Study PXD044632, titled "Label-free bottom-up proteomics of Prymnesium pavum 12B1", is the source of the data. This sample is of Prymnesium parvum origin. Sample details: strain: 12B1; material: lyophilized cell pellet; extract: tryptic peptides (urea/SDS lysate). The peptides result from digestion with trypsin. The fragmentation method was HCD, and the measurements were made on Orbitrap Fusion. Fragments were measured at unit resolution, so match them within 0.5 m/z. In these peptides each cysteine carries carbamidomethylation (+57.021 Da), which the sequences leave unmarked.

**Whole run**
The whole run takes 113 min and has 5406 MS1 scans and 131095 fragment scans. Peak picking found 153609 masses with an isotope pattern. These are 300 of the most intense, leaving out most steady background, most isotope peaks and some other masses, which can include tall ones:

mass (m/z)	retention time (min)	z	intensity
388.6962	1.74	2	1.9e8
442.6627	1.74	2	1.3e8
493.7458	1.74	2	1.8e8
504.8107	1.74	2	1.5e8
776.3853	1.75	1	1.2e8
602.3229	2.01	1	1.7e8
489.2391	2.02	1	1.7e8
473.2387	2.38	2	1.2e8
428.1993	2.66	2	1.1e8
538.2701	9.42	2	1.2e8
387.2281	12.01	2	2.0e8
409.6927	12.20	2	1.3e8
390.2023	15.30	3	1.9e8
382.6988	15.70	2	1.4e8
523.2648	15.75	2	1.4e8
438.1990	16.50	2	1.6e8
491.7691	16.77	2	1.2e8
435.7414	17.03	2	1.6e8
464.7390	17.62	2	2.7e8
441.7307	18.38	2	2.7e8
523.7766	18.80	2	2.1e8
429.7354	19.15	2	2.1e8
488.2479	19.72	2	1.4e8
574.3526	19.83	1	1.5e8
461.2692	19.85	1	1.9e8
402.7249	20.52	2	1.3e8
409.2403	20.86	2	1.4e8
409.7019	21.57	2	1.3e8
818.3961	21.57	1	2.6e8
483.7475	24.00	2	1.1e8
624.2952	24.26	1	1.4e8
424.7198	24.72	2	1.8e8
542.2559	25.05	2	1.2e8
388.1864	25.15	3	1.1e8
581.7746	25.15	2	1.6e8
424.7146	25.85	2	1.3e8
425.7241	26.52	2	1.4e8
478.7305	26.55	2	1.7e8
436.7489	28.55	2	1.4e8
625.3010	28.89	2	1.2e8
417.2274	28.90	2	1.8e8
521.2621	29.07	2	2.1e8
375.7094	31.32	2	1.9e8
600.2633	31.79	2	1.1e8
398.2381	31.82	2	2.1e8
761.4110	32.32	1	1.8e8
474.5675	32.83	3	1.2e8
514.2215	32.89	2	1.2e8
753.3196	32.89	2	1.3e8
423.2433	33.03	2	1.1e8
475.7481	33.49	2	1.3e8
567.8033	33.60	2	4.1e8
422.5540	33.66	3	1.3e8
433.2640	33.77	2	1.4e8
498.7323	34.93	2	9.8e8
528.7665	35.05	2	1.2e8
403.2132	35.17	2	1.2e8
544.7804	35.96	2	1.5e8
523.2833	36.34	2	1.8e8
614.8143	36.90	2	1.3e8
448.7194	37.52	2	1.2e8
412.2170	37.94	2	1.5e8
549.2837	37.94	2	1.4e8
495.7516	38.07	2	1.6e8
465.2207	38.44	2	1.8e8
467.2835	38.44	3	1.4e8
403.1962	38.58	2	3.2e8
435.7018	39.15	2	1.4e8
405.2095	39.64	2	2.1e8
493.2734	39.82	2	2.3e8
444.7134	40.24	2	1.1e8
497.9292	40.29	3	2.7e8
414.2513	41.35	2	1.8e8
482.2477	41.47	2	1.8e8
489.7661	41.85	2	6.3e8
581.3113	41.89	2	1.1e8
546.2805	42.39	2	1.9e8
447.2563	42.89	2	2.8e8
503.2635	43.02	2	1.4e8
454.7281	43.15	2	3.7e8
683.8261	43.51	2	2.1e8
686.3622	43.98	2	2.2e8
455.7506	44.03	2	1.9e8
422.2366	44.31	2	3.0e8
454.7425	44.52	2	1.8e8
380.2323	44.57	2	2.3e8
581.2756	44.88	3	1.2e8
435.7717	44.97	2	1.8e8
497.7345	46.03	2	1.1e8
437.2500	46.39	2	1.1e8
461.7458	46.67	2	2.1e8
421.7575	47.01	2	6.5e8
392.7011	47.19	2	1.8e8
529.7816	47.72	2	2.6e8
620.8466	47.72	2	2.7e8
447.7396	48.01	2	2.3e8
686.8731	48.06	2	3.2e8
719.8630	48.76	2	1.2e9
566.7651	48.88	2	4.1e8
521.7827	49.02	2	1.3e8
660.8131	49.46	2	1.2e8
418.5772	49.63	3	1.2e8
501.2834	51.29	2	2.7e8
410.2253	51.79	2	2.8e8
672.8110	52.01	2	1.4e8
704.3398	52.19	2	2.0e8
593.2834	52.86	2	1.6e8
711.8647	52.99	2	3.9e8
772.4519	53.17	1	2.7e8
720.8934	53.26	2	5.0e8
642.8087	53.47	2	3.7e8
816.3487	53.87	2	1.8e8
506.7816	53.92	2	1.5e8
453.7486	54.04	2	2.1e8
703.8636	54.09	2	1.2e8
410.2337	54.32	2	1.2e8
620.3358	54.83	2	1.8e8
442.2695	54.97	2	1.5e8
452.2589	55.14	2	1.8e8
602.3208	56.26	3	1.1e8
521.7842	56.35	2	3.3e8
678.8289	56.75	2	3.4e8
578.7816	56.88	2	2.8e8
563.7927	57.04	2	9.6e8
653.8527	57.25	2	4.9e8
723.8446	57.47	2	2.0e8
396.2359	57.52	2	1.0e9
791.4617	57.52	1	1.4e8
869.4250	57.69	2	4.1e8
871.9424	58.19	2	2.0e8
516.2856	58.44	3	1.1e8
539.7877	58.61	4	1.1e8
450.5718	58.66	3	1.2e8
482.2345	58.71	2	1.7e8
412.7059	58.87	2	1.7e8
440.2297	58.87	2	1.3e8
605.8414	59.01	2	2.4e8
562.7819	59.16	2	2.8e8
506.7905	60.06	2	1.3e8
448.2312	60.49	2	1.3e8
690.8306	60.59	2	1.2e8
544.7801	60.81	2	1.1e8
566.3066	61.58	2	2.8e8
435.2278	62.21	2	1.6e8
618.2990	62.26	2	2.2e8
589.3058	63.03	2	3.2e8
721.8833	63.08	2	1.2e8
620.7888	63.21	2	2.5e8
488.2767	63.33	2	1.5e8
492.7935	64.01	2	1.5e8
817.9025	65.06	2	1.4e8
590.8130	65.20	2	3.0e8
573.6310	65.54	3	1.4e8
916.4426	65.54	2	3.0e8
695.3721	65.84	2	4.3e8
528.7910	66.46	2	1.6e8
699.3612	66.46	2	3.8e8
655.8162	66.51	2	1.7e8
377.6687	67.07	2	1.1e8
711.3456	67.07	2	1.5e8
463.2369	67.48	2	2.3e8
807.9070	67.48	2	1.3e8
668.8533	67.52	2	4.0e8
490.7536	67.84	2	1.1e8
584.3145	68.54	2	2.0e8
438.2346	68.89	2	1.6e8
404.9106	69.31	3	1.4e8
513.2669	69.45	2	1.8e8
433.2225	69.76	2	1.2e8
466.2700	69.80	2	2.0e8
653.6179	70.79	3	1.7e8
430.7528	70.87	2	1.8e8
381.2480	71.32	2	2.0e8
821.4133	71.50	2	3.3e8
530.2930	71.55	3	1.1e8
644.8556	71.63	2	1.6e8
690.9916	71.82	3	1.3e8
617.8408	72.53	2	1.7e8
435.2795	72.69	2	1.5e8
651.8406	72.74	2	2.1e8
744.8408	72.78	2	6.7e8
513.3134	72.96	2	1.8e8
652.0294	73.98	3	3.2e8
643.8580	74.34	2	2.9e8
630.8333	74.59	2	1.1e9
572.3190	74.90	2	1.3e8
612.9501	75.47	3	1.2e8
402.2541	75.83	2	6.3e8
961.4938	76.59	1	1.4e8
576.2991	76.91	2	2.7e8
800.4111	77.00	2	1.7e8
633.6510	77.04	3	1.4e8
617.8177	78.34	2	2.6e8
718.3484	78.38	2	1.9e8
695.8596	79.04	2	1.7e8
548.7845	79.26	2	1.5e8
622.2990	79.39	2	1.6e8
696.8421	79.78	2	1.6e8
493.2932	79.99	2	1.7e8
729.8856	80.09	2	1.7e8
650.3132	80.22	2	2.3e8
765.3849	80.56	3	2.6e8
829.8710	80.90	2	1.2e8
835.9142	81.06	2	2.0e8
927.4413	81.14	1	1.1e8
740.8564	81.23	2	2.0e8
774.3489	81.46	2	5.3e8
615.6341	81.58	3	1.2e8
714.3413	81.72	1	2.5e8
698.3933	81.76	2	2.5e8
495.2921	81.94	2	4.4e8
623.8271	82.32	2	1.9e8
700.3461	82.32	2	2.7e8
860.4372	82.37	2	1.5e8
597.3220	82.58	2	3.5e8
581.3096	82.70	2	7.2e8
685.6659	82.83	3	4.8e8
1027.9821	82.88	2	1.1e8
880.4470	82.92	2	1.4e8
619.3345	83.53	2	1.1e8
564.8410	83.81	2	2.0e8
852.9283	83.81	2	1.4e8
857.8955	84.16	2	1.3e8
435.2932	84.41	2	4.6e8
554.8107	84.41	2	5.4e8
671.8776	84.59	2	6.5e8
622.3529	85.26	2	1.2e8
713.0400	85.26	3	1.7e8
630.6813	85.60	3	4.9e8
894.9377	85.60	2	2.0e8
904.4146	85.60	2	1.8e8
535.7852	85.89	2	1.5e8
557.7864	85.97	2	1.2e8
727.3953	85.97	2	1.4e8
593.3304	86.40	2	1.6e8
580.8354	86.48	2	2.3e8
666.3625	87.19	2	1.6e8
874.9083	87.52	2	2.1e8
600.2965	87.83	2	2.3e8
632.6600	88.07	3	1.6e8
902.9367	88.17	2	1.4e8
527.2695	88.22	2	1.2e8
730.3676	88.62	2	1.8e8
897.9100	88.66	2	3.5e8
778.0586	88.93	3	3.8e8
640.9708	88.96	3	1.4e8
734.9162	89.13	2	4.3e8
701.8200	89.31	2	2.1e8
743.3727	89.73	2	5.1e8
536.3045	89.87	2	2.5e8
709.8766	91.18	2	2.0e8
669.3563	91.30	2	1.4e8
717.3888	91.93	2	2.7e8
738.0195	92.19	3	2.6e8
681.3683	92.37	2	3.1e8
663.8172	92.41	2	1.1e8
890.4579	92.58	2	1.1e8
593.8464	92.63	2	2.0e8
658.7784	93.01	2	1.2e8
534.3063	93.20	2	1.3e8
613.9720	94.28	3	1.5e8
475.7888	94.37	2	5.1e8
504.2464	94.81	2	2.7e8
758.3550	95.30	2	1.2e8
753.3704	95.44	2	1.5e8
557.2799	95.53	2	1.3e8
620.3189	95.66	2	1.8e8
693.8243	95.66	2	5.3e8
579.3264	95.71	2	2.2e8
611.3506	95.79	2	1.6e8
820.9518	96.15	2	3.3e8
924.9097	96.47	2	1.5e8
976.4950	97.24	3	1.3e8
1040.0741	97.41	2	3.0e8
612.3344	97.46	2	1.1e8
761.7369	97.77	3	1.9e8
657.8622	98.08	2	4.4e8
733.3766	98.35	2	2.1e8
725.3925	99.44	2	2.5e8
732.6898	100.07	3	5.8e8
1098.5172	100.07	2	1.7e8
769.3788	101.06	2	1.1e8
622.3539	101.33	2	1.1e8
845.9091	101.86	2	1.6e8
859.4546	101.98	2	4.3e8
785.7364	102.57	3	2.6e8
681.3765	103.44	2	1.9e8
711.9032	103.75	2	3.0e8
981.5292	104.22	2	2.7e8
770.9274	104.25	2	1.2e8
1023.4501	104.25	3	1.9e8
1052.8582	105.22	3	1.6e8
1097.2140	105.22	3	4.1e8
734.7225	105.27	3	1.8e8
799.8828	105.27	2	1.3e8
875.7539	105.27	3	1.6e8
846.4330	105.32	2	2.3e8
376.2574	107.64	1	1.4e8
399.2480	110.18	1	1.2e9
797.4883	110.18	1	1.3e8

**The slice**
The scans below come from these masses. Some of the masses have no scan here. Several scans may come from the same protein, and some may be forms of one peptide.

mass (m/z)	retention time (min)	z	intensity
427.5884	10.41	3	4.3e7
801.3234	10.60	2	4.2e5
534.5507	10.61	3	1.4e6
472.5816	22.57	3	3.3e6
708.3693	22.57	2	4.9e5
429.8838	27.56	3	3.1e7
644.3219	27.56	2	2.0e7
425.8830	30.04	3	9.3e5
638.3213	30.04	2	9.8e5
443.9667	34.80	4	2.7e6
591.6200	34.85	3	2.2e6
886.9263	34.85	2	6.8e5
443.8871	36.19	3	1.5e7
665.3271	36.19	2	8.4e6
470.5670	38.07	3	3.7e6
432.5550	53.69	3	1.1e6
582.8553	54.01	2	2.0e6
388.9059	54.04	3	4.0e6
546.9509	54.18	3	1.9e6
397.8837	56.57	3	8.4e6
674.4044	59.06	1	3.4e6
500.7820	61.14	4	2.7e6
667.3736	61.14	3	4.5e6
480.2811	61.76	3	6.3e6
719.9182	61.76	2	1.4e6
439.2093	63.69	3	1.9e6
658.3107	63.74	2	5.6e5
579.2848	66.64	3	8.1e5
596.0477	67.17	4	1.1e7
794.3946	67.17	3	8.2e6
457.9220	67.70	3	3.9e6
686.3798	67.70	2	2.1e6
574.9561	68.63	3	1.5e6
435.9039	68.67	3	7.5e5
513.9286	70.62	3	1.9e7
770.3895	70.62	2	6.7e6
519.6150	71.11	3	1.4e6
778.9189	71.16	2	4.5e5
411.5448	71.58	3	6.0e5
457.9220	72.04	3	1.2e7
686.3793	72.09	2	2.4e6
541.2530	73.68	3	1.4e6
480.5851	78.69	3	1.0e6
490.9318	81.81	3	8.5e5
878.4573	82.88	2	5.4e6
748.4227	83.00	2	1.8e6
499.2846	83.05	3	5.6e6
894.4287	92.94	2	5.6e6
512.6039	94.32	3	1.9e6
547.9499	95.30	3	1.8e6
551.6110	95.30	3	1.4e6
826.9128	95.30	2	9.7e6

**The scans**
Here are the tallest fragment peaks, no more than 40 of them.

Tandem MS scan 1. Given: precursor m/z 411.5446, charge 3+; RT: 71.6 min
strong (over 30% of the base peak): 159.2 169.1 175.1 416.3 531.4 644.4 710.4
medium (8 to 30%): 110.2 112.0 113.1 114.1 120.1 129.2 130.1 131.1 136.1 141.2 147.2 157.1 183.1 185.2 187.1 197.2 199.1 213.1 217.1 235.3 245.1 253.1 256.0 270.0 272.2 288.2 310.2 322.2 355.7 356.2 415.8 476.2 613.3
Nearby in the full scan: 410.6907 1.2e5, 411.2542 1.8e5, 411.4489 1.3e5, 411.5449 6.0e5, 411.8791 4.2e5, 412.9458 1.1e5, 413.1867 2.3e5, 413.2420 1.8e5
Candidate peptides:
1. GTDEWLDKIR	98%
Protein: NAD-dependent epimerase/dehydratase domain-containing protein (AB1Y20_001196, A0AB34K807)
Interpreted peaks: y1-H2O (157.1) | immonium W (159.2) | y1 (175.1) | y2 (288.2) | y6²⁺ (415.8) | y3 (416.3) | y4 (531.4) | y5 (644.4)

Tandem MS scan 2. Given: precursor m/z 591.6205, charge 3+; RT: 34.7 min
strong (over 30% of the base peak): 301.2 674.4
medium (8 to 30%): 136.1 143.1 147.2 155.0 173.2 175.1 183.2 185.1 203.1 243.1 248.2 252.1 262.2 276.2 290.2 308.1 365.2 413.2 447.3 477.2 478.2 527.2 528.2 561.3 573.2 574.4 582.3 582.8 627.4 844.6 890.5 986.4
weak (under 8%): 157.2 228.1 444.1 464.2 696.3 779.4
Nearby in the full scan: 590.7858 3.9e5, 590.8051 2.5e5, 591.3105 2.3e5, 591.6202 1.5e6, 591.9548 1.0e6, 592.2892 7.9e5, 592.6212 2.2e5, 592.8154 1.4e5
Candidate peptides:
1. VTSHDSSTNGLINHYK	90%
Protein: Glucose-6-phosphate isomerase (AB1Y20_002933, A0AB34JAH5)
Interpreted peaks: immonium Y (136.1) | y1 (147.2) | a2 (173.2) | b2-H2O (183.2) | y3 (447.3) | y4 (561.3) | b6 (627.4) | y5 (674.4) | b7-H2O (696.3) | y7 (844.6) | b10 (986.4)

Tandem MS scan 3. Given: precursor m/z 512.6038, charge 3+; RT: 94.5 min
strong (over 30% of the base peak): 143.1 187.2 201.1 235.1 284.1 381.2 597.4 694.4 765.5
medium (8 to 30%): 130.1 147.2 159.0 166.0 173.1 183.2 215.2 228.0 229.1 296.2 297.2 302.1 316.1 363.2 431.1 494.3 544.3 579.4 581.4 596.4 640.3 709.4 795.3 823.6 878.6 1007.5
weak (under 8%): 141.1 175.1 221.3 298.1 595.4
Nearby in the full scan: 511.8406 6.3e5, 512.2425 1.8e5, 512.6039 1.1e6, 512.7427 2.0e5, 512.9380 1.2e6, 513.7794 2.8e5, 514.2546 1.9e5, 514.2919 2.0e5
Candidate peptides:
1. GGLDGEELASLLPHK	99%
Protein: Glucose-6-phosphate isomerase (AB1Y20_002933, A0AB34JAH5)
Interpreted peaks: y1-NH3 (130.1) | y1 (147.2) | b3 (228.0) | y2 (284.1) | y3-H2O (363.2) | y3 (381.2) | y4 (494.3) | y11²⁺ (597.4) | b7-H2O (640.3) | y6 (694.4) | y7 (765.5) | y8 (878.6) | y9 (1007.5)

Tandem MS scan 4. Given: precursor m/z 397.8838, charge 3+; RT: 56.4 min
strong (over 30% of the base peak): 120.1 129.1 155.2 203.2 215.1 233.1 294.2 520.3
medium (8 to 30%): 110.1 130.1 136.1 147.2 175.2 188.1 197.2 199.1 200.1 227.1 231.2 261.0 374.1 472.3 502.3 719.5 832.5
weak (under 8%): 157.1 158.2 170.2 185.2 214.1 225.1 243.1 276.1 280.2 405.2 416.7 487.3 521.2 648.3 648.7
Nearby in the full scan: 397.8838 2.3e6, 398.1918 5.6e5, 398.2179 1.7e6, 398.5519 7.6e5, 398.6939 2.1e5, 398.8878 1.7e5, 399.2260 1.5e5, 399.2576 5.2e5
Candidate peptides:
1. VMELAKPEFK	99%
Protein: Malonyl-CoA:ACP transacylase (MAT) domain-containing protein (AB1Y20_002656, A0AB34J9N8)
Interpreted peaks: immonium F (120.1) | y1-H2O (129.1) | y1 (147.2) | a2 (203.2) | b2 (231.2) | y2-H2O (276.1) | y2 (294.2) | y3-H2O (405.2) | y7²⁺ (416.7) | y8-H2O²⁺ (472.3) | y4-H2O (502.3) | y4 (520.3) | y4+i (521.2) | y5 (648.3) | y6 (719.5) | y7 (832.5)

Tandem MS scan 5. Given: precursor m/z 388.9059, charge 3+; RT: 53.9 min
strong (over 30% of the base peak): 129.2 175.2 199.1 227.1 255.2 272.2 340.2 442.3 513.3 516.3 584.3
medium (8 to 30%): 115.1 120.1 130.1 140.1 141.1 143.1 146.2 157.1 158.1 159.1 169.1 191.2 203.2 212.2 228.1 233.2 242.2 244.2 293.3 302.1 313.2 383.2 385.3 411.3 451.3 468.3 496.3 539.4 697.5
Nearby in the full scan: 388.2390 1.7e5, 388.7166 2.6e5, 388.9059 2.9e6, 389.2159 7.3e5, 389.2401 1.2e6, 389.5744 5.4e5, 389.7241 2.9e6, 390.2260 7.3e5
Candidate peptides:
1. LKPEIAAGLPR	99%
Protein: ABC transporter domain-containing protein (AB1Y20_015341, A0AB34K0K0)
Interpreted peaks: y1-H2O (157.1) | y1-NH3 (158.1) | y1 (175.2) | b2 (242.2) | y2-NH3 (255.2) | y2 (272.2) | prec-H2O³⁺ (383.2) | y3 (385.3) | y4 (442.3) | b4-NH3 (451.3) | b4 (468.3) | y5 (513.3) | y6 (584.3) | y7 (697.5)

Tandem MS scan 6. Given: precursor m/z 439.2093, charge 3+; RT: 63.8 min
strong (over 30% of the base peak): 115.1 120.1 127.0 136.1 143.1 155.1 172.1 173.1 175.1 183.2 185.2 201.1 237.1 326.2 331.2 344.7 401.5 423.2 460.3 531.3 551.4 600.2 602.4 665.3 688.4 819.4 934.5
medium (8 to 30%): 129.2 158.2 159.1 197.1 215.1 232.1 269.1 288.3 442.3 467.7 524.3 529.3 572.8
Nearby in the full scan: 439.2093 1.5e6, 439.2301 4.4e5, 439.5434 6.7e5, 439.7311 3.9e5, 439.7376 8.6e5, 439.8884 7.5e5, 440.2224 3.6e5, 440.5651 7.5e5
Candidate peptides:
1. GNPLDMHQFTR	99%
Protein: Choline/carnitine acyltransferase domain-containing protein (AB1Y20_020186, A0AB34JXE7)
Interpreted peaks: immonium F (120.1) | b2-NH3 (155.1) | y1-NH3 (158.2) | b2 (172.1) | y1 (175.1) | b3 (269.1) | y5²⁺ (344.7) | y3 (423.2) | y7²⁺ (467.7) | y8²⁺ (524.3) | y4 (551.4) | y9²⁺ (572.8) | y5 (688.4) | y6 (819.4) | y7 (934.5)

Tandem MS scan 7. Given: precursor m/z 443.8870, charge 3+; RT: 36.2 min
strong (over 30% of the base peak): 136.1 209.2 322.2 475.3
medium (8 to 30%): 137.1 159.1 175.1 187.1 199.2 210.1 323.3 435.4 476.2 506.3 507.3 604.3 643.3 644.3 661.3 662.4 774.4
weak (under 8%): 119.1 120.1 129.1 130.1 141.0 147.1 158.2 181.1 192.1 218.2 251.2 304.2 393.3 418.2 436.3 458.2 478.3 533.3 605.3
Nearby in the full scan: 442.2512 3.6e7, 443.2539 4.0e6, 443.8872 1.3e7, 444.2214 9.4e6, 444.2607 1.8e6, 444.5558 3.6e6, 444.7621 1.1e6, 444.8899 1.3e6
Candidate peptides:
1. AHILAYGEGNER	99%
Protein: Glutamine synthetase (AB1Y20_018970, A0AB34JR10)
Interpreted peaks: immonium Y (136.1) | y1-NH3 (158.2) | y1 (175.1) | a2 (181.1) | b2 (209.2) | b4²⁺ (218.2) | b3 (322.2) | y3 (418.2) | b4 (435.4) | y4-NH3 (458.2) | y4 (475.3) | b5 (506.3) | y5 (604.3) | y5+i (605.3) | y6-H2O (643.3) | y6-NH3 (644.3) | y6 (661.3) | y6+i (662.4)

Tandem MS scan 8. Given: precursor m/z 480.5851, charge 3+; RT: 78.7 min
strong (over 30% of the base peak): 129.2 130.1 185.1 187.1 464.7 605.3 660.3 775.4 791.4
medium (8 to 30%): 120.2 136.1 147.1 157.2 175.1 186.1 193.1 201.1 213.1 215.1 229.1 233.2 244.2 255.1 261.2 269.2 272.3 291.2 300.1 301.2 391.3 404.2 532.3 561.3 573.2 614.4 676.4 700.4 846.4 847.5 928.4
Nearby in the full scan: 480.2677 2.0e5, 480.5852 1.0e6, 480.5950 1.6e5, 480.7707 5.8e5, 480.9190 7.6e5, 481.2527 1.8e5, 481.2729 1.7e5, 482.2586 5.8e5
Candidate peptides:
1. VIEGLHMSGMLPR	99%
Protein: NAD-dependent epimerase/dehydratase domain-containing protein (AB1Y20_001196, A0AB34K807)
Interpreted peaks: y1-H2O (157.2) | y1 (175.1) | a2 (185.1) | y3²⁺ (193.1) | b2 (213.1) | y2-NH3 (255.1) | y2 (272.3) | y8²⁺ (464.7) | y5 (573.2) | y11-H2O²⁺ (605.3) | y11²⁺ (614.4) | y6 (660.3) | y7 (791.4) | y8 (928.4)

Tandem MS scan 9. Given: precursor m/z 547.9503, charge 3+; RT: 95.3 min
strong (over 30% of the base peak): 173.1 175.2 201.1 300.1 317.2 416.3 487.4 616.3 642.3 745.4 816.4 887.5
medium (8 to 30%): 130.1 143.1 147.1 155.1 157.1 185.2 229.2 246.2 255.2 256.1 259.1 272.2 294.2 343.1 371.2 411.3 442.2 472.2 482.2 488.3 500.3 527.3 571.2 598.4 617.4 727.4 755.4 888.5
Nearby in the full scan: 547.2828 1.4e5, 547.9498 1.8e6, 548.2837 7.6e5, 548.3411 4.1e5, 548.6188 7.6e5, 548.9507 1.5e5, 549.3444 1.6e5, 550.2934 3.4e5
Candidate peptides:
1. AEVEAAALAAEEAVAAR	99%
Protein: protochlorophyllide reductase (AB1Y20_004743, A0AB34IZP1)
Interpreted peaks: y1-H2O (157.1) | a2 (173.1) | y1 (175.2) | b2 (201.1) | y2-NH3 (229.2) | y2 (246.2) | a3 (272.2) | b3 (300.1) | y3 (317.2) | b4-H2O (411.3) | y4 (416.3) | b5-H2O (482.2) | y5 (487.4) | y5+i (488.3) | b5 (500.3) | y11-H2O²⁺ (527.3) | b6 (571.2) | y6-H2O or y13-H2O²⁺ (598.4) | y6 (616.3) | y6+i (617.4) | b7 (642.3) | y7-H2O (727.4) | y7 (745.4) | b8 (755.4) | y8 (816.4) | y9 (887.5) | y9+i (888.5)

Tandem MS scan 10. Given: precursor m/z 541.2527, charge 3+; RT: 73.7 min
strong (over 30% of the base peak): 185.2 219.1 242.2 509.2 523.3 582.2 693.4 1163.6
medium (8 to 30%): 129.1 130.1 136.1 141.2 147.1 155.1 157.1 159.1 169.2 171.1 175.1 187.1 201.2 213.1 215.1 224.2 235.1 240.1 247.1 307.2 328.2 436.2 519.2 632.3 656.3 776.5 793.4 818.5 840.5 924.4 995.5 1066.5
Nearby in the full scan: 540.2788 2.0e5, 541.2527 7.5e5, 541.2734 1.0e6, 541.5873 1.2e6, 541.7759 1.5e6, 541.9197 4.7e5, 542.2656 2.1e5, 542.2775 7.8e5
Candidate peptides:
1. IVDMPAAMHTTFCK	99%
Protein: NAD-dependent epimerase/dehydratase domain-containing protein (AB1Y20_001196, A0AB34K807)
Interpreted peaks: y1-H2O (129.1) | y1 (147.1) | a2 (185.2) | b2 (213.1) | y2 (307.2) | b3 (328.2) | y3-H2O (436.2) | y10²⁺ (582.2) | y5 (656.3) | y6 (793.4) | y7 (924.4) | y8 (995.5) | y9 (1066.5) | y10 (1163.6)

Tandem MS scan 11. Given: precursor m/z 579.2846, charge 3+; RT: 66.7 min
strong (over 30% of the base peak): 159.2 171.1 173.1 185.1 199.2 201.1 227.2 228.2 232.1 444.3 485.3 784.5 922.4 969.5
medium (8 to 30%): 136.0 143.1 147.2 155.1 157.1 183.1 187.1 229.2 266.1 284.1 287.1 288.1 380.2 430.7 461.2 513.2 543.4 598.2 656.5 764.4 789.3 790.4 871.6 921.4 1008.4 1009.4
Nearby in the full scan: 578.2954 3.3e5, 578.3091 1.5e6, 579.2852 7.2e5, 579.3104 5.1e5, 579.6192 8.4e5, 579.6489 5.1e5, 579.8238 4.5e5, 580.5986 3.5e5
Candidate peptides:
1. EAIDSVLSSASYQHTK	90%
Protein: Dynein light chain Tctex-type 1 (AB1Y20_001816, A0AB34K985)
Interpreted peaks: immonium Y (136.0) | y1 (147.2) | a2 (173.1) | b2-H2O (183.1) | b2 (201.1) | y8²⁺ (461.2) | y4 (513.2) | y8 (921.4) | y9 (1008.4) | y9+i (1009.4)

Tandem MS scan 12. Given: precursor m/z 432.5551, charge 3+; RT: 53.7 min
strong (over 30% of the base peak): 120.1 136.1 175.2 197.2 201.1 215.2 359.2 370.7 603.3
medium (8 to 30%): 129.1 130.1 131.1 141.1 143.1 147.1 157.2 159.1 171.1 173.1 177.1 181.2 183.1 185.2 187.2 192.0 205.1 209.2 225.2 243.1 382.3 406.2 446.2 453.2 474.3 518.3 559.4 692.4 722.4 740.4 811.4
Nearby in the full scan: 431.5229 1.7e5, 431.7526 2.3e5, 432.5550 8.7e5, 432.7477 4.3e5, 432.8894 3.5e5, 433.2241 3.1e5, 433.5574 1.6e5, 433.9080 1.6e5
Candidate peptides:
1. ELELAHEDAIR	99%
Protein: Growth arrest-specific protein 8 domain-containing protein (AB1Y20_016552, A0AB34ICU0)
Interpreted peaks: y1 (175.2) | a2 (215.2) | b2-H2O (225.2) | b2 (243.1) | y3 (359.2) | y6²⁺ (370.7) | y7²⁺ (406.2) | y4 (474.3) | y9-H2O²⁺ (518.3) | y5 (603.3) | y6-H2O (722.4) | y6 (740.4) | y7 (811.4)

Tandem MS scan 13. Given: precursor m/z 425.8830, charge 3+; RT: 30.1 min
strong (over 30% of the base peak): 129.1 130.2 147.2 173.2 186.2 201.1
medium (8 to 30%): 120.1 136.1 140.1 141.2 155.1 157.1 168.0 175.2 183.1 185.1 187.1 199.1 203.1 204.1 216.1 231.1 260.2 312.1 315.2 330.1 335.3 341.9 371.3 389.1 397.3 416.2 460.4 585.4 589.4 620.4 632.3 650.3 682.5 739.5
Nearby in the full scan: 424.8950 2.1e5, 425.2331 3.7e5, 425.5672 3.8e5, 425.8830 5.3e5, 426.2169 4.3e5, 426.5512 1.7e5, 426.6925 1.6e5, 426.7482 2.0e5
Candidate peptides:
1. GKTEAEAEAELK	99%
Protein: Glucose-6-phosphate isomerase (AB1Y20_002933, A0AB34JAH5)
Interpreted peaks: y1-H2O (129.1) | y1 (147.2) | b2 (186.2) | y2 (260.2) | b7-H2O²⁺ (335.3) | b4 (416.2) | y4 (460.4) | y5 (589.4)

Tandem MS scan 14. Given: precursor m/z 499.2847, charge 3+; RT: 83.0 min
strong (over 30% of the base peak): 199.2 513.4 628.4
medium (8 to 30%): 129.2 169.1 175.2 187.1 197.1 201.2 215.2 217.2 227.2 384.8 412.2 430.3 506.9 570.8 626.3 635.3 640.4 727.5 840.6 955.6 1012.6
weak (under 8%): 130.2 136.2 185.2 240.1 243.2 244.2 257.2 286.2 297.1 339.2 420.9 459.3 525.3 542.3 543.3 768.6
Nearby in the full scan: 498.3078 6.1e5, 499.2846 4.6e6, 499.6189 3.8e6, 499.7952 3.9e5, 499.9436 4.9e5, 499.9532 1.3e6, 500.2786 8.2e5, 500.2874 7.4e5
Candidate peptides:
1. LLEGAGDLVDPLKR	99%
Protein: ABC transporter domain-containing protein (AB1Y20_015341, A0AB34K0K0)
Interpreted peaks: y1 (175.2) | a2 (199.2) | b2 (227.2) | y4²⁺ (257.2) | y2-NH3 (286.2) | b3-NH3 (339.2) | y7²⁺ (420.9) | y9²⁺ (506.9) | y4 (513.4) | y10²⁺ (542.3) | y11²⁺ (570.8) | y5 (628.4) | y12²⁺ (635.3) | y6 (727.5) | y7 (840.6) | y8 (955.6) | y9 (1012.6)

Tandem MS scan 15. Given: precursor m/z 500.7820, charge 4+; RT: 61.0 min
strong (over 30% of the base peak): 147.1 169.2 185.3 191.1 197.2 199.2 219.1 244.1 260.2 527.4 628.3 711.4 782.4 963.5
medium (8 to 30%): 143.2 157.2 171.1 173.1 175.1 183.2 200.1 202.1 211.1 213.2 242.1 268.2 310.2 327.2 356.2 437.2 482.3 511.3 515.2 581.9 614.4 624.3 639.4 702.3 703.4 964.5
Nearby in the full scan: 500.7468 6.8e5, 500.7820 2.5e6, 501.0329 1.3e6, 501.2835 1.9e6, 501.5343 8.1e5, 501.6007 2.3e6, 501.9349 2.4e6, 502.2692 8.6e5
Candidate peptides:
1. IPVISNVDAKPHSDPAVIK	99%
Protein: Malonyl-CoA:ACP transacylase (MAT) domain-containing protein (AB1Y20_002656, A0AB34J9N8)
Interpreted peaks: y1 (147.1) | a2 (183.2) | b2 (211.1) | y2-H2O (242.1) | y2 (260.2) | b3 (310.2) | y9²⁺ or a5 (482.3) | y5 (527.4) | y11²⁺ (581.9) | b6 or y6-H2O (624.3) | y12²⁺ (639.4) | y9 (963.5) | y9+i (964.5)

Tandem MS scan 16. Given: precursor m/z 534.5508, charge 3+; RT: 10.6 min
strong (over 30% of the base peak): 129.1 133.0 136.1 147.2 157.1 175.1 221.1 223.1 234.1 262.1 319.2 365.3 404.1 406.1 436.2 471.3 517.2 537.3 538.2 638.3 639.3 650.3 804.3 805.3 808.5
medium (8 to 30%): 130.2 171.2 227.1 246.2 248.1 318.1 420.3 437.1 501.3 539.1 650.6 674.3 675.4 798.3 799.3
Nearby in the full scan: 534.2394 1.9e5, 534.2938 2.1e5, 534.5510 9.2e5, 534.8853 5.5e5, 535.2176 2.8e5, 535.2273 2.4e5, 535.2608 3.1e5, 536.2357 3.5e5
Candidate peptides:
1. SCRPSSECTTTCR	99%
Protein: Sulfite exporter TauE/SafE (AB1Y20_001462, A0AB34KC38)
Interpreted peaks: y1-H2O (157.1) | y1 (175.1) | b2 (248.1) | y2-NH3 (318.1) | b3 (404.1) | y3 (436.2) | b4 (501.3) | y4 (537.3) | y5 (638.3) | b6 (675.4) | y6 (798.3) | b7 (804.3)

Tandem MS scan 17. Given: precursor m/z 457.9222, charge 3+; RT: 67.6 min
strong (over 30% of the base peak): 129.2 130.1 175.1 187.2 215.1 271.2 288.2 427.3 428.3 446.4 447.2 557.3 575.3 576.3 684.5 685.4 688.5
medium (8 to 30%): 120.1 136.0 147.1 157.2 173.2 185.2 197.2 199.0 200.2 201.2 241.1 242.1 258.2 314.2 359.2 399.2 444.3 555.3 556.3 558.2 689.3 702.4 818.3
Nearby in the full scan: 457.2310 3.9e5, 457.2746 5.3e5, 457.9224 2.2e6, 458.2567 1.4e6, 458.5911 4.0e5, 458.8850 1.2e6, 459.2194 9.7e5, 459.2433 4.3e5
Candidate peptides:
1. KAGGIQEIESAIR	99%
Protein: Glutamine synthetase (AB1Y20_018970, A0AB34JR10)
Interpreted peaks: b3²⁺ (129.2) | y1-H2O (157.2) | y1 (175.1) | b2 (200.2) | y2 (288.2) | b4 (314.2) | y3 (359.2) | b8²⁺ (399.2) | b5 (427.3) | y4 (446.4) | b6 (555.3) | y5 (575.3) | b7 (684.5) | y6 (688.5)

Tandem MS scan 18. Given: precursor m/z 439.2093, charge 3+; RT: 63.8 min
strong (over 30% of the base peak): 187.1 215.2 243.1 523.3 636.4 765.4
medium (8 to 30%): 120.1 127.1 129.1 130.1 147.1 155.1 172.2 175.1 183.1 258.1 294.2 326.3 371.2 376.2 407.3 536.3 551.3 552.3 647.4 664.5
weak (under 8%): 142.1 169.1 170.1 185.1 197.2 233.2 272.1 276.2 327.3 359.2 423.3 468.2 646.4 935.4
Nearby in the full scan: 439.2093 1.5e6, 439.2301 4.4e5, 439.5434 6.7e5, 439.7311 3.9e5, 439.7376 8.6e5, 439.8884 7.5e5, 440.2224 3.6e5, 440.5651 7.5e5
Same precursor as scan 6 and at about the same time. Recurring here: that scan's b2, y1, y3 and y4.
Candidate peptides:
1. GNPLDMHQFTR	99%
Protein: Choline/carnitine acyltransferase domain-containing protein (AB1Y20_020186, A0AB34JXE7)
Interpreted peaks: immonium F (120.1) | b2-NH3 (155.1) | b2 (172.2) | y1 (175.1) | y2-H2O (258.1) | y2 (276.2) | y3 (423.3) | y7²⁺ (468.2) | y4 (551.3) | b7 (765.4)

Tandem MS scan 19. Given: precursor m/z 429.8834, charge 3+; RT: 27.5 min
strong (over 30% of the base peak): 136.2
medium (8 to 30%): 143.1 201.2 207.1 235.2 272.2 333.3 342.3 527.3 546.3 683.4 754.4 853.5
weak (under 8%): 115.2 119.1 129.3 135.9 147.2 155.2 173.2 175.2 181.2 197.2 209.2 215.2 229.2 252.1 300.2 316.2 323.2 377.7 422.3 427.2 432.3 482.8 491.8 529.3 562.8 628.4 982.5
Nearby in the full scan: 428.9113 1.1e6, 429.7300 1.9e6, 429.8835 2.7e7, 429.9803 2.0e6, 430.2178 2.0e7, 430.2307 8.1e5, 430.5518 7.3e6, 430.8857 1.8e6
Candidate peptides:
1. YAAEVAHNVSAR	99%
Protein: 60S ribosomal protein L32 (AB1Y20_016503, A0AB34ICY6)
Interpreted peaks: immonium Y (136.2) | y1 (175.2) | a2 (207.1) | y2-NH3 (229.2) | b2 (235.2) | y3-NH3 (316.2) | y3 or y6-H2O²⁺ (333.3) | y6²⁺ (342.3) | y7²⁺ (377.7) | y8²⁺ (427.2) | y4 (432.3) | y9-H2O²⁺ (482.8) | y9²⁺ (491.8) | y10²⁺ (527.3) | y5-NH3 (529.3) | y5 (546.3) | y11²⁺ (562.8) | y6 (683.4) | y7 (754.4) | y8 (853.5) | y9 (982.5)

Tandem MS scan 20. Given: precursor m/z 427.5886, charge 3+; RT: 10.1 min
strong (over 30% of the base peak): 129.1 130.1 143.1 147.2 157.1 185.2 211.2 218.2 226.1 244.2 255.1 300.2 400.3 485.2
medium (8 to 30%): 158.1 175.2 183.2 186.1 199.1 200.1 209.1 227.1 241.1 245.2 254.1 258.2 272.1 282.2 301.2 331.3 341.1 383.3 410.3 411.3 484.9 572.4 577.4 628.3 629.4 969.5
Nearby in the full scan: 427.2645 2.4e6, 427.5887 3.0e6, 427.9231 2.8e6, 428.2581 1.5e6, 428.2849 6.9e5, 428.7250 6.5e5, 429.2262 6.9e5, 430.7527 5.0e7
Candidate peptides: unidentified

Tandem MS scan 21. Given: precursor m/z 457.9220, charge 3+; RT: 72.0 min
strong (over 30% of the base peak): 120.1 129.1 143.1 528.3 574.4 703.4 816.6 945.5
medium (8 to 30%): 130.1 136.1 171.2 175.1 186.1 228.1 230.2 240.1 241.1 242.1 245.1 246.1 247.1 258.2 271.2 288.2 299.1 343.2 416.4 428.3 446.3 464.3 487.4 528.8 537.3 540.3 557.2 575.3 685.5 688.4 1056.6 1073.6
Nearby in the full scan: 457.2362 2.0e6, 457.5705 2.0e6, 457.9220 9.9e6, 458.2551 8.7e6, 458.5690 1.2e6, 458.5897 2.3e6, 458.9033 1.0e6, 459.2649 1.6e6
Candidate peptides:
1. AGGIQEIESAIRK	99%
Protein: Glutamine synthetase (AB1Y20_018970, A0AB34JR10)
Interpreted peaks: b2 (129.1) | b3 (186.1) | a4 (271.2) | b4 (299.1) | y6-H2O²⁺ (343.2) | y3 (416.4) | y8-H2O²⁺ (464.3) | y4 (487.4) | y9-H2O²⁺ or a6 (528.3) | y9²⁺ (537.3) | y5 (574.4) | y5+i (575.3) | y6-H2O (685.5) | y6 (703.4) | y7 (816.6) | y8 (945.5) | y9-NH3 (1056.6) | y9 (1073.6)

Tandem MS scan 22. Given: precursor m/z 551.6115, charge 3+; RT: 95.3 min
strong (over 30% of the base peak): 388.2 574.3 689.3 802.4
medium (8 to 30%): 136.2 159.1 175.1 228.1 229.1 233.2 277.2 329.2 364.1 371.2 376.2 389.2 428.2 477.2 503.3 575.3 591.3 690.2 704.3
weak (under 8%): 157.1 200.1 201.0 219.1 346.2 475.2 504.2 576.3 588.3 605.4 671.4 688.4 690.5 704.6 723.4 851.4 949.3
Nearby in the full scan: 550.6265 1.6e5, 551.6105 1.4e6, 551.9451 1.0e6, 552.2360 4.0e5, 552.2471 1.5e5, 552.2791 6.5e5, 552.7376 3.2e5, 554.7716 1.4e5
Candidate peptides:
1. VQAEYLFIDADGGVR	99%
Protein: Glutamine synthetase (AB1Y20_018970, A0AB34JR10)
Interpreted peaks: immonium Y (136.2) | y1-H2O (157.1) | y1 (175.1) | a2 (200.1) | b2 (228.1) | y4-NH3 (371.2) | y4 (388.2) | y4+i (389.2) | b4 (428.2) | y9²⁺ (475.2) | y5 (503.3) | y5+i (504.2) | y6 (574.3) | y6+i (575.3) | b5 (591.3) | y7-H2O (671.4) | y7 (689.3) | y7+i (690.2) | b6 or y13-H2O²⁺ (704.3) | y8 (802.4) | b7 (851.4)

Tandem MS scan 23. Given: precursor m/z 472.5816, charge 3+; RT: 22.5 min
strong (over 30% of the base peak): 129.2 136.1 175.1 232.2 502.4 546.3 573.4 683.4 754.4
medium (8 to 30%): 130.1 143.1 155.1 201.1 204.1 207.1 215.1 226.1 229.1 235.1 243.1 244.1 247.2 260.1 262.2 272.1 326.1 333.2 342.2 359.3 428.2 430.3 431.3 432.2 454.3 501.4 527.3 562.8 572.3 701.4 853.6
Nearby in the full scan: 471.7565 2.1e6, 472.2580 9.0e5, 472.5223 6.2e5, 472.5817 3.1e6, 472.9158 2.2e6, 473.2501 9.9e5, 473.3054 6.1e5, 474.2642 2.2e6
Relative to scan 19, this peptide measures about 128.09 Da heavier. The peaks in common include scan 19's y4, y5, y6, y6²⁺, y7, y8, y10²⁺ and y11²⁺.
Candidate peptides:
1. KYAAEVAHNVSAR	99%
Protein: 60S ribosomal protein L32 (AB1Y20_016503, A0AB34ICY6)
Interpreted peaks: immonium Y (136.1) | y1 (175.1) | y2-NH3 (229.1) | y3 (333.2) | y6²⁺ (342.2) | y4 (432.2) | y10²⁺ (527.3) | y5 (546.3) | y11²⁺ (562.8) | y6 (683.4) | y7 (754.4) | y8 (853.6)

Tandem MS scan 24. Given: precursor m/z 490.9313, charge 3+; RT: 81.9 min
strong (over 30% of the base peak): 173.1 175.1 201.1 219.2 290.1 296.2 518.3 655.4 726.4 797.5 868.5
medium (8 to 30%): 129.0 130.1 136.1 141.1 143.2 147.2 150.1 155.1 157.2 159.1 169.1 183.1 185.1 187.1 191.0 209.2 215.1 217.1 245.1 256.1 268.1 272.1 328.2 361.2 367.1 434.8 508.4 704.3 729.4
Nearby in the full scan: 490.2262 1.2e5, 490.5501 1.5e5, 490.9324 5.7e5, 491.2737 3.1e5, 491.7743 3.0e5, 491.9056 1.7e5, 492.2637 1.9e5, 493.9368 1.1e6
Candidate peptides:
1. EAIAAFAAAHPVFR	99%
Protein: Diacylglycerol kinase (AB1Y20_015577, A0AB34K1C5)
Interpreted peaks: y1-H2O (157.2) | a2 (173.1) | y1 (175.1) | b2-H2O (183.1) | b2 (201.1) | b3-H2O (296.2) | y5²⁺ (328.2) | b4-H2O (367.1) | y8²⁺ (434.8) | y9²⁺ (508.4) | y4 (518.3) | y5 (655.4) | y6 (726.4) | y7 (797.5) | y8 (868.5)

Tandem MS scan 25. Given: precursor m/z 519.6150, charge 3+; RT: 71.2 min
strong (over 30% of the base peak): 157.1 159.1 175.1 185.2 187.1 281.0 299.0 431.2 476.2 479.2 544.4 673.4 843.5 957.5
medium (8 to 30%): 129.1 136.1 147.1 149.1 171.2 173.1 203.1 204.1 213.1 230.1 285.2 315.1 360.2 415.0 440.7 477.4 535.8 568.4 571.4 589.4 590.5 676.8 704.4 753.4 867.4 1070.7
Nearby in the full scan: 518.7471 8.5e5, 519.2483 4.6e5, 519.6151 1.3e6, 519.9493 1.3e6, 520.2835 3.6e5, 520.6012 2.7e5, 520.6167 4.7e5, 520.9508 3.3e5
Candidate peptides:
1. DAQTAINGLELAGKR	99%
Protein: RRM domain-containing protein (AB1Y20_023566, A0AB34JER4)
Interpreted peaks: y1-H2O (157.1) | a2 (159.1) | y1 (175.1) | b2 (187.1) | y2-H2O (285.2) | b3 (315.1) | y3 (360.2) | y12³⁺ (415.0) | y4 (431.2) | y9²⁺ (479.2) | y10²⁺ (535.8) | y5 (544.4) | y11²⁺ (571.4) | b12-H2O²⁺ (590.5) | y6 (673.4) | y8 (843.5) | b9-NH3 (867.4) | y9 (957.5) | y10 (1070.7)

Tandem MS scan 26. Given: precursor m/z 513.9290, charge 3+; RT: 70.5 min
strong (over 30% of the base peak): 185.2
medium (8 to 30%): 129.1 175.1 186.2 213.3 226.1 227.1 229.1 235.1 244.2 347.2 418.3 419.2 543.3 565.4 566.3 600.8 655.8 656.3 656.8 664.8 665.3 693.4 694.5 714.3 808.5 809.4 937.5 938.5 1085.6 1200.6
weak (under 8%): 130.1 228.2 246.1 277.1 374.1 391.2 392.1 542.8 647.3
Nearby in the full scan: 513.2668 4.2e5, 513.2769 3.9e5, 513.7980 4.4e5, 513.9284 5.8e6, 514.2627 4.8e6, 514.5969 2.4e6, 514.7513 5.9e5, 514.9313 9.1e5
Candidate peptides:
1. LVQDFEDKFATAR	99%
Protein: Large ribosomal subunit protein uL4c (AB1Y20_008001, A0AB34IV52)
Interpreted peaks: y1 (175.1) | a2 (185.2) | b2 (213.3) | y2-NH3 or b4²⁺ (229.1) | y2 (246.1) | y3 (347.2) | y4 (418.3) | y9²⁺ (542.8) | y5 (565.4) | y11-NH3²⁺ or y11-H2O²⁺ (655.8) | y11²⁺ (664.8) | y6 (693.4) | b6-H2O or y12²⁺ (714.3) | y7 (808.5) | y8 (937.5)

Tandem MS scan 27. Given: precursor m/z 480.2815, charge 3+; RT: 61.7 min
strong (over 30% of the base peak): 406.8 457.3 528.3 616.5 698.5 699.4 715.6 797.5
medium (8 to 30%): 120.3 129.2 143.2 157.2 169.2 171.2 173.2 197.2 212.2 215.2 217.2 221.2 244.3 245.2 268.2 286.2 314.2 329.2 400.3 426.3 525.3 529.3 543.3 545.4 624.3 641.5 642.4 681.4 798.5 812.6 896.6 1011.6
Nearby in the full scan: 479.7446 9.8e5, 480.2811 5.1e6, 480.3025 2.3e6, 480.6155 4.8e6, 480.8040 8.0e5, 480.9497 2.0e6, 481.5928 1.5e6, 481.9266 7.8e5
Candidate peptides:
1. VGTAVDVVGLAGRPK	99%
Protein: 26S proteasome non-ATPase regulatory subunit 2 homolog (AB1Y20_005134, A0AB34J3F8)
Interpreted peaks: a2 or y1-H2O (129.2) | b2 (157.2) | y2 (244.3) | b4 (329.2) | y3 (400.3) | y4 (457.3) | b6-H2O (525.3) | y5 (528.3) | y5+i (529.3) | b6 (543.3) | y6-NH3 or b7-H2O (624.3) | y6 (641.5) | y7-NH3 (681.4) | y7 (698.5) | y7+i (699.4) | y8 (797.5) | y9 (896.6) | y10 (1011.6)

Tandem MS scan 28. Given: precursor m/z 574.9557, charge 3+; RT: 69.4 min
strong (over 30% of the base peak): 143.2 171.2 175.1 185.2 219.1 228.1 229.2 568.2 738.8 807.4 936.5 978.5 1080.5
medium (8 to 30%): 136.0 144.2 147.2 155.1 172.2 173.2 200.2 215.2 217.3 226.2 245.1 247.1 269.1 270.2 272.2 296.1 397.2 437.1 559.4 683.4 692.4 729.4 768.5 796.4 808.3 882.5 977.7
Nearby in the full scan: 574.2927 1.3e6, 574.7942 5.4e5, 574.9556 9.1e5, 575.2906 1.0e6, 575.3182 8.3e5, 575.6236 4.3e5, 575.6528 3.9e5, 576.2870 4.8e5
Candidate peptides:
1. VFPGNKPTNSIMFDR	99%
Protein: Glucose-6-phosphate isomerase (AB1Y20_002933, A0AB34JAH5)
Interpreted peaks: y1 (175.1) | a2 (219.1) | b2 (247.1) | y2-H2O (272.2) | y3 (437.1) | y4 (568.2) | y13²⁺ (738.8) | y6 (768.5) | y7 (882.5) | y9 (1080.5)

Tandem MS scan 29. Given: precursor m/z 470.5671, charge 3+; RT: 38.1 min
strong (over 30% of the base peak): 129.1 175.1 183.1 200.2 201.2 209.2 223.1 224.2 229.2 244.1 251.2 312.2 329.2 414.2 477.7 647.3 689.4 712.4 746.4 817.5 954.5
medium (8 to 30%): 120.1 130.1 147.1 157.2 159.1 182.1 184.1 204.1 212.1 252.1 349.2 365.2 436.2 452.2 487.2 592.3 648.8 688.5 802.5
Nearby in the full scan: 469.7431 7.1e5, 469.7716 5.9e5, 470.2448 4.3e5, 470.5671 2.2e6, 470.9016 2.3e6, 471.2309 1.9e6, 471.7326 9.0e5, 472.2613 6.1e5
Candidate peptides:
1. LDAGVHAVCGTPGR	99%
Protein: RNA helicase (AB1Y20_001007, A0AB34K721)
Interpreted peaks: y1-H2O (157.2) | y1 (175.1) | a2 (201.2) | b2-NH3 (212.1) | b2 (229.2) | y5²⁺ (244.1) | y3 (329.2) | y9²⁺ (477.7) | y5 (487.2) | y6 (647.3) | y13²⁺ (648.8) | y7 (746.4) | y8 (817.5) | y9 (954.5)

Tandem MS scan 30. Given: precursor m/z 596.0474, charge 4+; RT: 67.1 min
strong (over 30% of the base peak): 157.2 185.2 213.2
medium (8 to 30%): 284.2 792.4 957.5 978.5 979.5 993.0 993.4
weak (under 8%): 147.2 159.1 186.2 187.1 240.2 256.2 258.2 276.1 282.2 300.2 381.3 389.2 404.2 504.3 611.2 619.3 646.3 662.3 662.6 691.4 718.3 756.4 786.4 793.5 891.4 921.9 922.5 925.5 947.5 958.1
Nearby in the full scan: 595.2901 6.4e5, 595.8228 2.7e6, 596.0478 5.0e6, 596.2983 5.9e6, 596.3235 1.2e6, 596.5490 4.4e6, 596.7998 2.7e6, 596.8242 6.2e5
Candidate peptides:
1. VIAIAASDEHADKINDVDDIEK	99%
Protein: inorganic diphosphatase (AB1Y20_007923, A0AB34IS95)
Interpreted peaks: y1 (147.2) | a2 (185.2) | b2 (213.2) | a3 (256.2) | y2-H2O (258.2) | y2 (276.1) | b3 (284.2) | y3 (389.2) | y4 (504.3) | y5 (619.3) | y13²⁺ (756.4) | y16²⁺ (921.9) | y8 (947.5) | y17²⁺ (957.5) | y18²⁺ (993.0)

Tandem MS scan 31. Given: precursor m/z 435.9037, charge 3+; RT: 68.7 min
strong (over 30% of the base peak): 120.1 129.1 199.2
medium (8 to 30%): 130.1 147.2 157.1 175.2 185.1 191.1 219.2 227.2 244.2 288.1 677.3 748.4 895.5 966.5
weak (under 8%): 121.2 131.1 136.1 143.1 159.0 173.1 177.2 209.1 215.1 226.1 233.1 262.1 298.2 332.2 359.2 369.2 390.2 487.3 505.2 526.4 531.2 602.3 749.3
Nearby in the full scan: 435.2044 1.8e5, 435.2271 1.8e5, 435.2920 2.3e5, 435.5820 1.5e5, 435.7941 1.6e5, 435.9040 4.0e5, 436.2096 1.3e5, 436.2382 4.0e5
Candidate peptides:
1. LLLAFAGDDKDK	99%
Protein: THO complex subunit 3 (AB1Y20_019781, A0AB34JVF5)
Interpreted peaks: immonium F (120.1) | y1-H2O (129.1) | y1 (147.2) | a2 (199.2) | b2-H2O (209.1) | b2 (227.2) | y2 (262.1) | y3 (390.2) | y4-H2O (487.3) | y4 (505.2) | y10-H2O²⁺ (531.2) | y5-H2O (602.3) | y6 (677.3) | y7 (748.4) | y7+i (749.3) | y8 (895.5) | y9 (966.5)

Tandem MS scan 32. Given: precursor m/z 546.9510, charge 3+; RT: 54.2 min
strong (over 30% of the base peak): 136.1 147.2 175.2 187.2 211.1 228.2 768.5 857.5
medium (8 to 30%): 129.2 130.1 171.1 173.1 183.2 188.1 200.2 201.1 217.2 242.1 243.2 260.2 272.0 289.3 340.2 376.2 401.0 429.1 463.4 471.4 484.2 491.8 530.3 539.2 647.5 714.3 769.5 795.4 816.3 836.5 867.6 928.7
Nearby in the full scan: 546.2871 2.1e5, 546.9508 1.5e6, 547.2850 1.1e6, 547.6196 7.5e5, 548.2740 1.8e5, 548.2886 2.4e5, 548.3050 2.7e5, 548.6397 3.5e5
Candidate peptides: not identified

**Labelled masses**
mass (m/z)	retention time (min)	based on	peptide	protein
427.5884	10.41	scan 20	unknown	-
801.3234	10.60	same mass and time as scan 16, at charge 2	SCRPSSECTTTCR	Sulfite exporter TauE/SafE (A0AB34KC38)
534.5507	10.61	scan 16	SCRPSSECTTTCR	Sulfite exporter TauE/SafE (A0AB34KC38)
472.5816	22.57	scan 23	KYAAEVAHNVSAR	60S ribosomal protein L32 (A0AB34ICY6)
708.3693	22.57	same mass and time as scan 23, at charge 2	KYAAEVAHNVSAR	60S ribosomal protein L32 (A0AB34ICY6)
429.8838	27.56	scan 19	YAAEVAHNVSAR	60S ribosomal protein L32 (A0AB34ICY6)
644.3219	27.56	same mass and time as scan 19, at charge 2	YAAEVAHNVSAR	60S ribosomal protein L32 (A0AB34ICY6)
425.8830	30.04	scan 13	GKTEAEAEAELK	Glucose-6-phosphate isomerase (A0AB34JAH5)
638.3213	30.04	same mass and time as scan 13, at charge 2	GKTEAEAEAELK	Glucose-6-phosphate isomerase (A0AB34JAH5)
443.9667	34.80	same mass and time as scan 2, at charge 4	VTSHDSSTNGLINHYK	Glucose-6-phosphate isomerase (A0AB34JAH5)
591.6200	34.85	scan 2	VTSHDSSTNGLINHYK	Glucose-6-phosphate isomerase (A0AB34JAH5)
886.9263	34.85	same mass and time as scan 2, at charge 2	VTSHDSSTNGLINHYK	Glucose-6-phosphate isomerase (A0AB34JAH5)
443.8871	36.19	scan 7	AHILAYGEGNER	Glutamine synthetase (A0AB34JR10)
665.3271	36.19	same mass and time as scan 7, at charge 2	AHILAYGEGNER	Glutamine synthetase (A0AB34JR10)
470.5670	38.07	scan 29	LDAGVHAVCGTPGR	RNA helicase (A0AB34K721)
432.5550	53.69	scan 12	ELELAHEDAIR	Growth arrest-specific protein 8 domain-containing protein (A0AB34ICU0)
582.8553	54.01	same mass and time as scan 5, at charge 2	LKPEIAAGLPR	ABC transporter domain-containing protein (A0AB34K0K0)
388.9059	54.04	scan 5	LKPEIAAGLPR	ABC transporter domain-containing protein (A0AB34K0K0)
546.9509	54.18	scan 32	unknown	-
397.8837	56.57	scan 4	VMELAKPEFK	Malonyl-CoA:ACP transacylase (MAT) domain-containing protein (A0AB34J9N8)
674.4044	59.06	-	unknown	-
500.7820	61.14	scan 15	IPVISNVDAKPHSDPAVIK	Malonyl-CoA:ACP transacylase (MAT) domain-containing protein (A0AB34J9N8)
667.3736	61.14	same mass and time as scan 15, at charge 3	IPVISNVDAKPHSDPAVIK	Malonyl-CoA:ACP transacylase (MAT) domain-containing protein (A0AB34J9N8)
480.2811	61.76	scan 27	VGTAVDVVGLAGRPK	26S proteasome non-ATPase regulatory subunit 2 homolog (A0AB34J3F8)
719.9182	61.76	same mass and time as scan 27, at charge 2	VGTAVDVVGLAGRPK	26S proteasome non-ATPase regulatory subunit 2 homolog (A0AB34J3F8)
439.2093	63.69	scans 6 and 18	GNPLDMHQFTR	Choline/carnitine acyltransferase domain-containing protein (A0AB34JXE7)
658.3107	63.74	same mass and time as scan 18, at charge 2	GNPLDMHQFTR	Choline/carnitine acyltransferase domain-containing protein (A0AB34JXE7)
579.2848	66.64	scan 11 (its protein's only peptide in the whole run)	EAIDSVLSSASYQHTK	Dynein light chain Tctex-type 1 (A0AB34K985) (rests on one peptide)
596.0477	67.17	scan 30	VIAIAASDEHADKINDVDDIEK	inorganic diphosphatase (A0AB34IS95)
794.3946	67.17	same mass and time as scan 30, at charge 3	VIAIAASDEHADKINDVDDIEK	inorganic diphosphatase (A0AB34IS95)
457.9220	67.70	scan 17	KAGGIQEIESAIR	Glutamine synthetase (A0AB34JR10)
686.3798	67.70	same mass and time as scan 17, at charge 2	KAGGIQEIESAIR	Glutamine synthetase (A0AB34JR10)
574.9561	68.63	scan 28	VFPGNKPTNSIMFDR	Glucose-6-phosphate isomerase (A0AB34JAH5)
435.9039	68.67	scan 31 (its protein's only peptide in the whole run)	LLLAFAGDDKDK	THO complex subunit 3 (A0AB34JVF5) (rests on one peptide)
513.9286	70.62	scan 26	LVQDFEDKFATAR	Large ribosomal subunit protein uL4c (A0AB34IV52)
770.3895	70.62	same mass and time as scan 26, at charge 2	LVQDFEDKFATAR	Large ribosomal subunit protein uL4c (A0AB34IV52)
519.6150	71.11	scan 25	DAQTAINGLELAGKR	RRM domain-containing protein (A0AB34JER4)
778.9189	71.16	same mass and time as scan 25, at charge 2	DAQTAINGLELAGKR	RRM domain-containing protein (A0AB34JER4)
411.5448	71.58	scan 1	GTDEWLDKIR	NAD-dependent epimerase/dehydratase domain-containing protein (A0AB34K807)
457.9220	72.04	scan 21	AGGIQEIESAIRK	Glutamine synthetase (A0AB34JR10)
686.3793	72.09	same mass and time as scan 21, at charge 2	AGGIQEIESAIRK	Glutamine synthetase (A0AB34JR10)
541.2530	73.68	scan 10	IVDMPAAMHTTFCK	NAD-dependent epimerase/dehydratase domain-containing protein (A0AB34K807)
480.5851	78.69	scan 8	VIEGLHMSGMLPR	NAD-dependent epimerase/dehydratase domain-containing protein (A0AB34K807)
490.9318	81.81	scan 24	EAIAAFAAAHPVFR	Diacylglycerol kinase (A0AB34K1C5)
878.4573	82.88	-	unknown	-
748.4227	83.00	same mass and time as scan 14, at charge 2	LLEGAGDLVDPLKR	ABC transporter domain-containing protein (A0AB34K0K0)
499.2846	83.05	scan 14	LLEGAGDLVDPLKR	ABC transporter domain-containing protein (A0AB34K0K0)
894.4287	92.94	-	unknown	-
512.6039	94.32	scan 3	GGLDGEELASLLPHK	Glucose-6-phosphate isomerase (A0AB34JAH5)
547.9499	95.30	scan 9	AEVEAAALAAEEAVAAR	protochlorophyllide reductase (A0AB34IZP1)
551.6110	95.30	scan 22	VQAEYLFIDADGGVR	Glutamine synthetase (A0AB34JR10)
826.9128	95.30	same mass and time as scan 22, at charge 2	VQAEYLFIDADGGVR	Glutamine synthetase (A0AB34JR10)

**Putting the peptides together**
- Scans 1, 8 and 10: 3 peptides of NAD-dependent epimerase/dehydratase domain-containing protein (AB1Y20_001196, A0AB34K807). These scans cover residues 841-853, 989-998 and 1112-1125 of its 1212 residues.
- Scans 2, 3, 13 and 28: 4 peptides of Glucose-6-phosphate isomerase (AB1Y20_002933, A0AB34JAH5). These scans cover residues 449-460, 462-491 and 545-560 of its 578 residues.
- Scans 4 and 15: 2 peptides of Malonyl-CoA:ACP transacylase (MAT) domain-containing protein (AB1Y20_002656, A0AB34J9N8). These scans cover residues 230-239 and 278-296 of its 351 residues.
- Scans 5 and 14: 2 peptides of ABC transporter domain-containing protein (AB1Y20_015341, A0AB34K0K0). These scans cover residues 462-475 and 790-800 of its 1194 residues.
- Scans 7, 17, 21 and 22: 4 peptides of Glutamine synthetase (AB1Y20_018970, A0AB34JR10). These scans cover residues 52-66, 288-301 and 308-319 of its 398 residues.
- Scans 19 and 23: 2 peptides of 60S ribosomal protein L32 (AB1Y20_016503, A0AB34ICY6). These scans cover residues 92-104 of its 133 residues.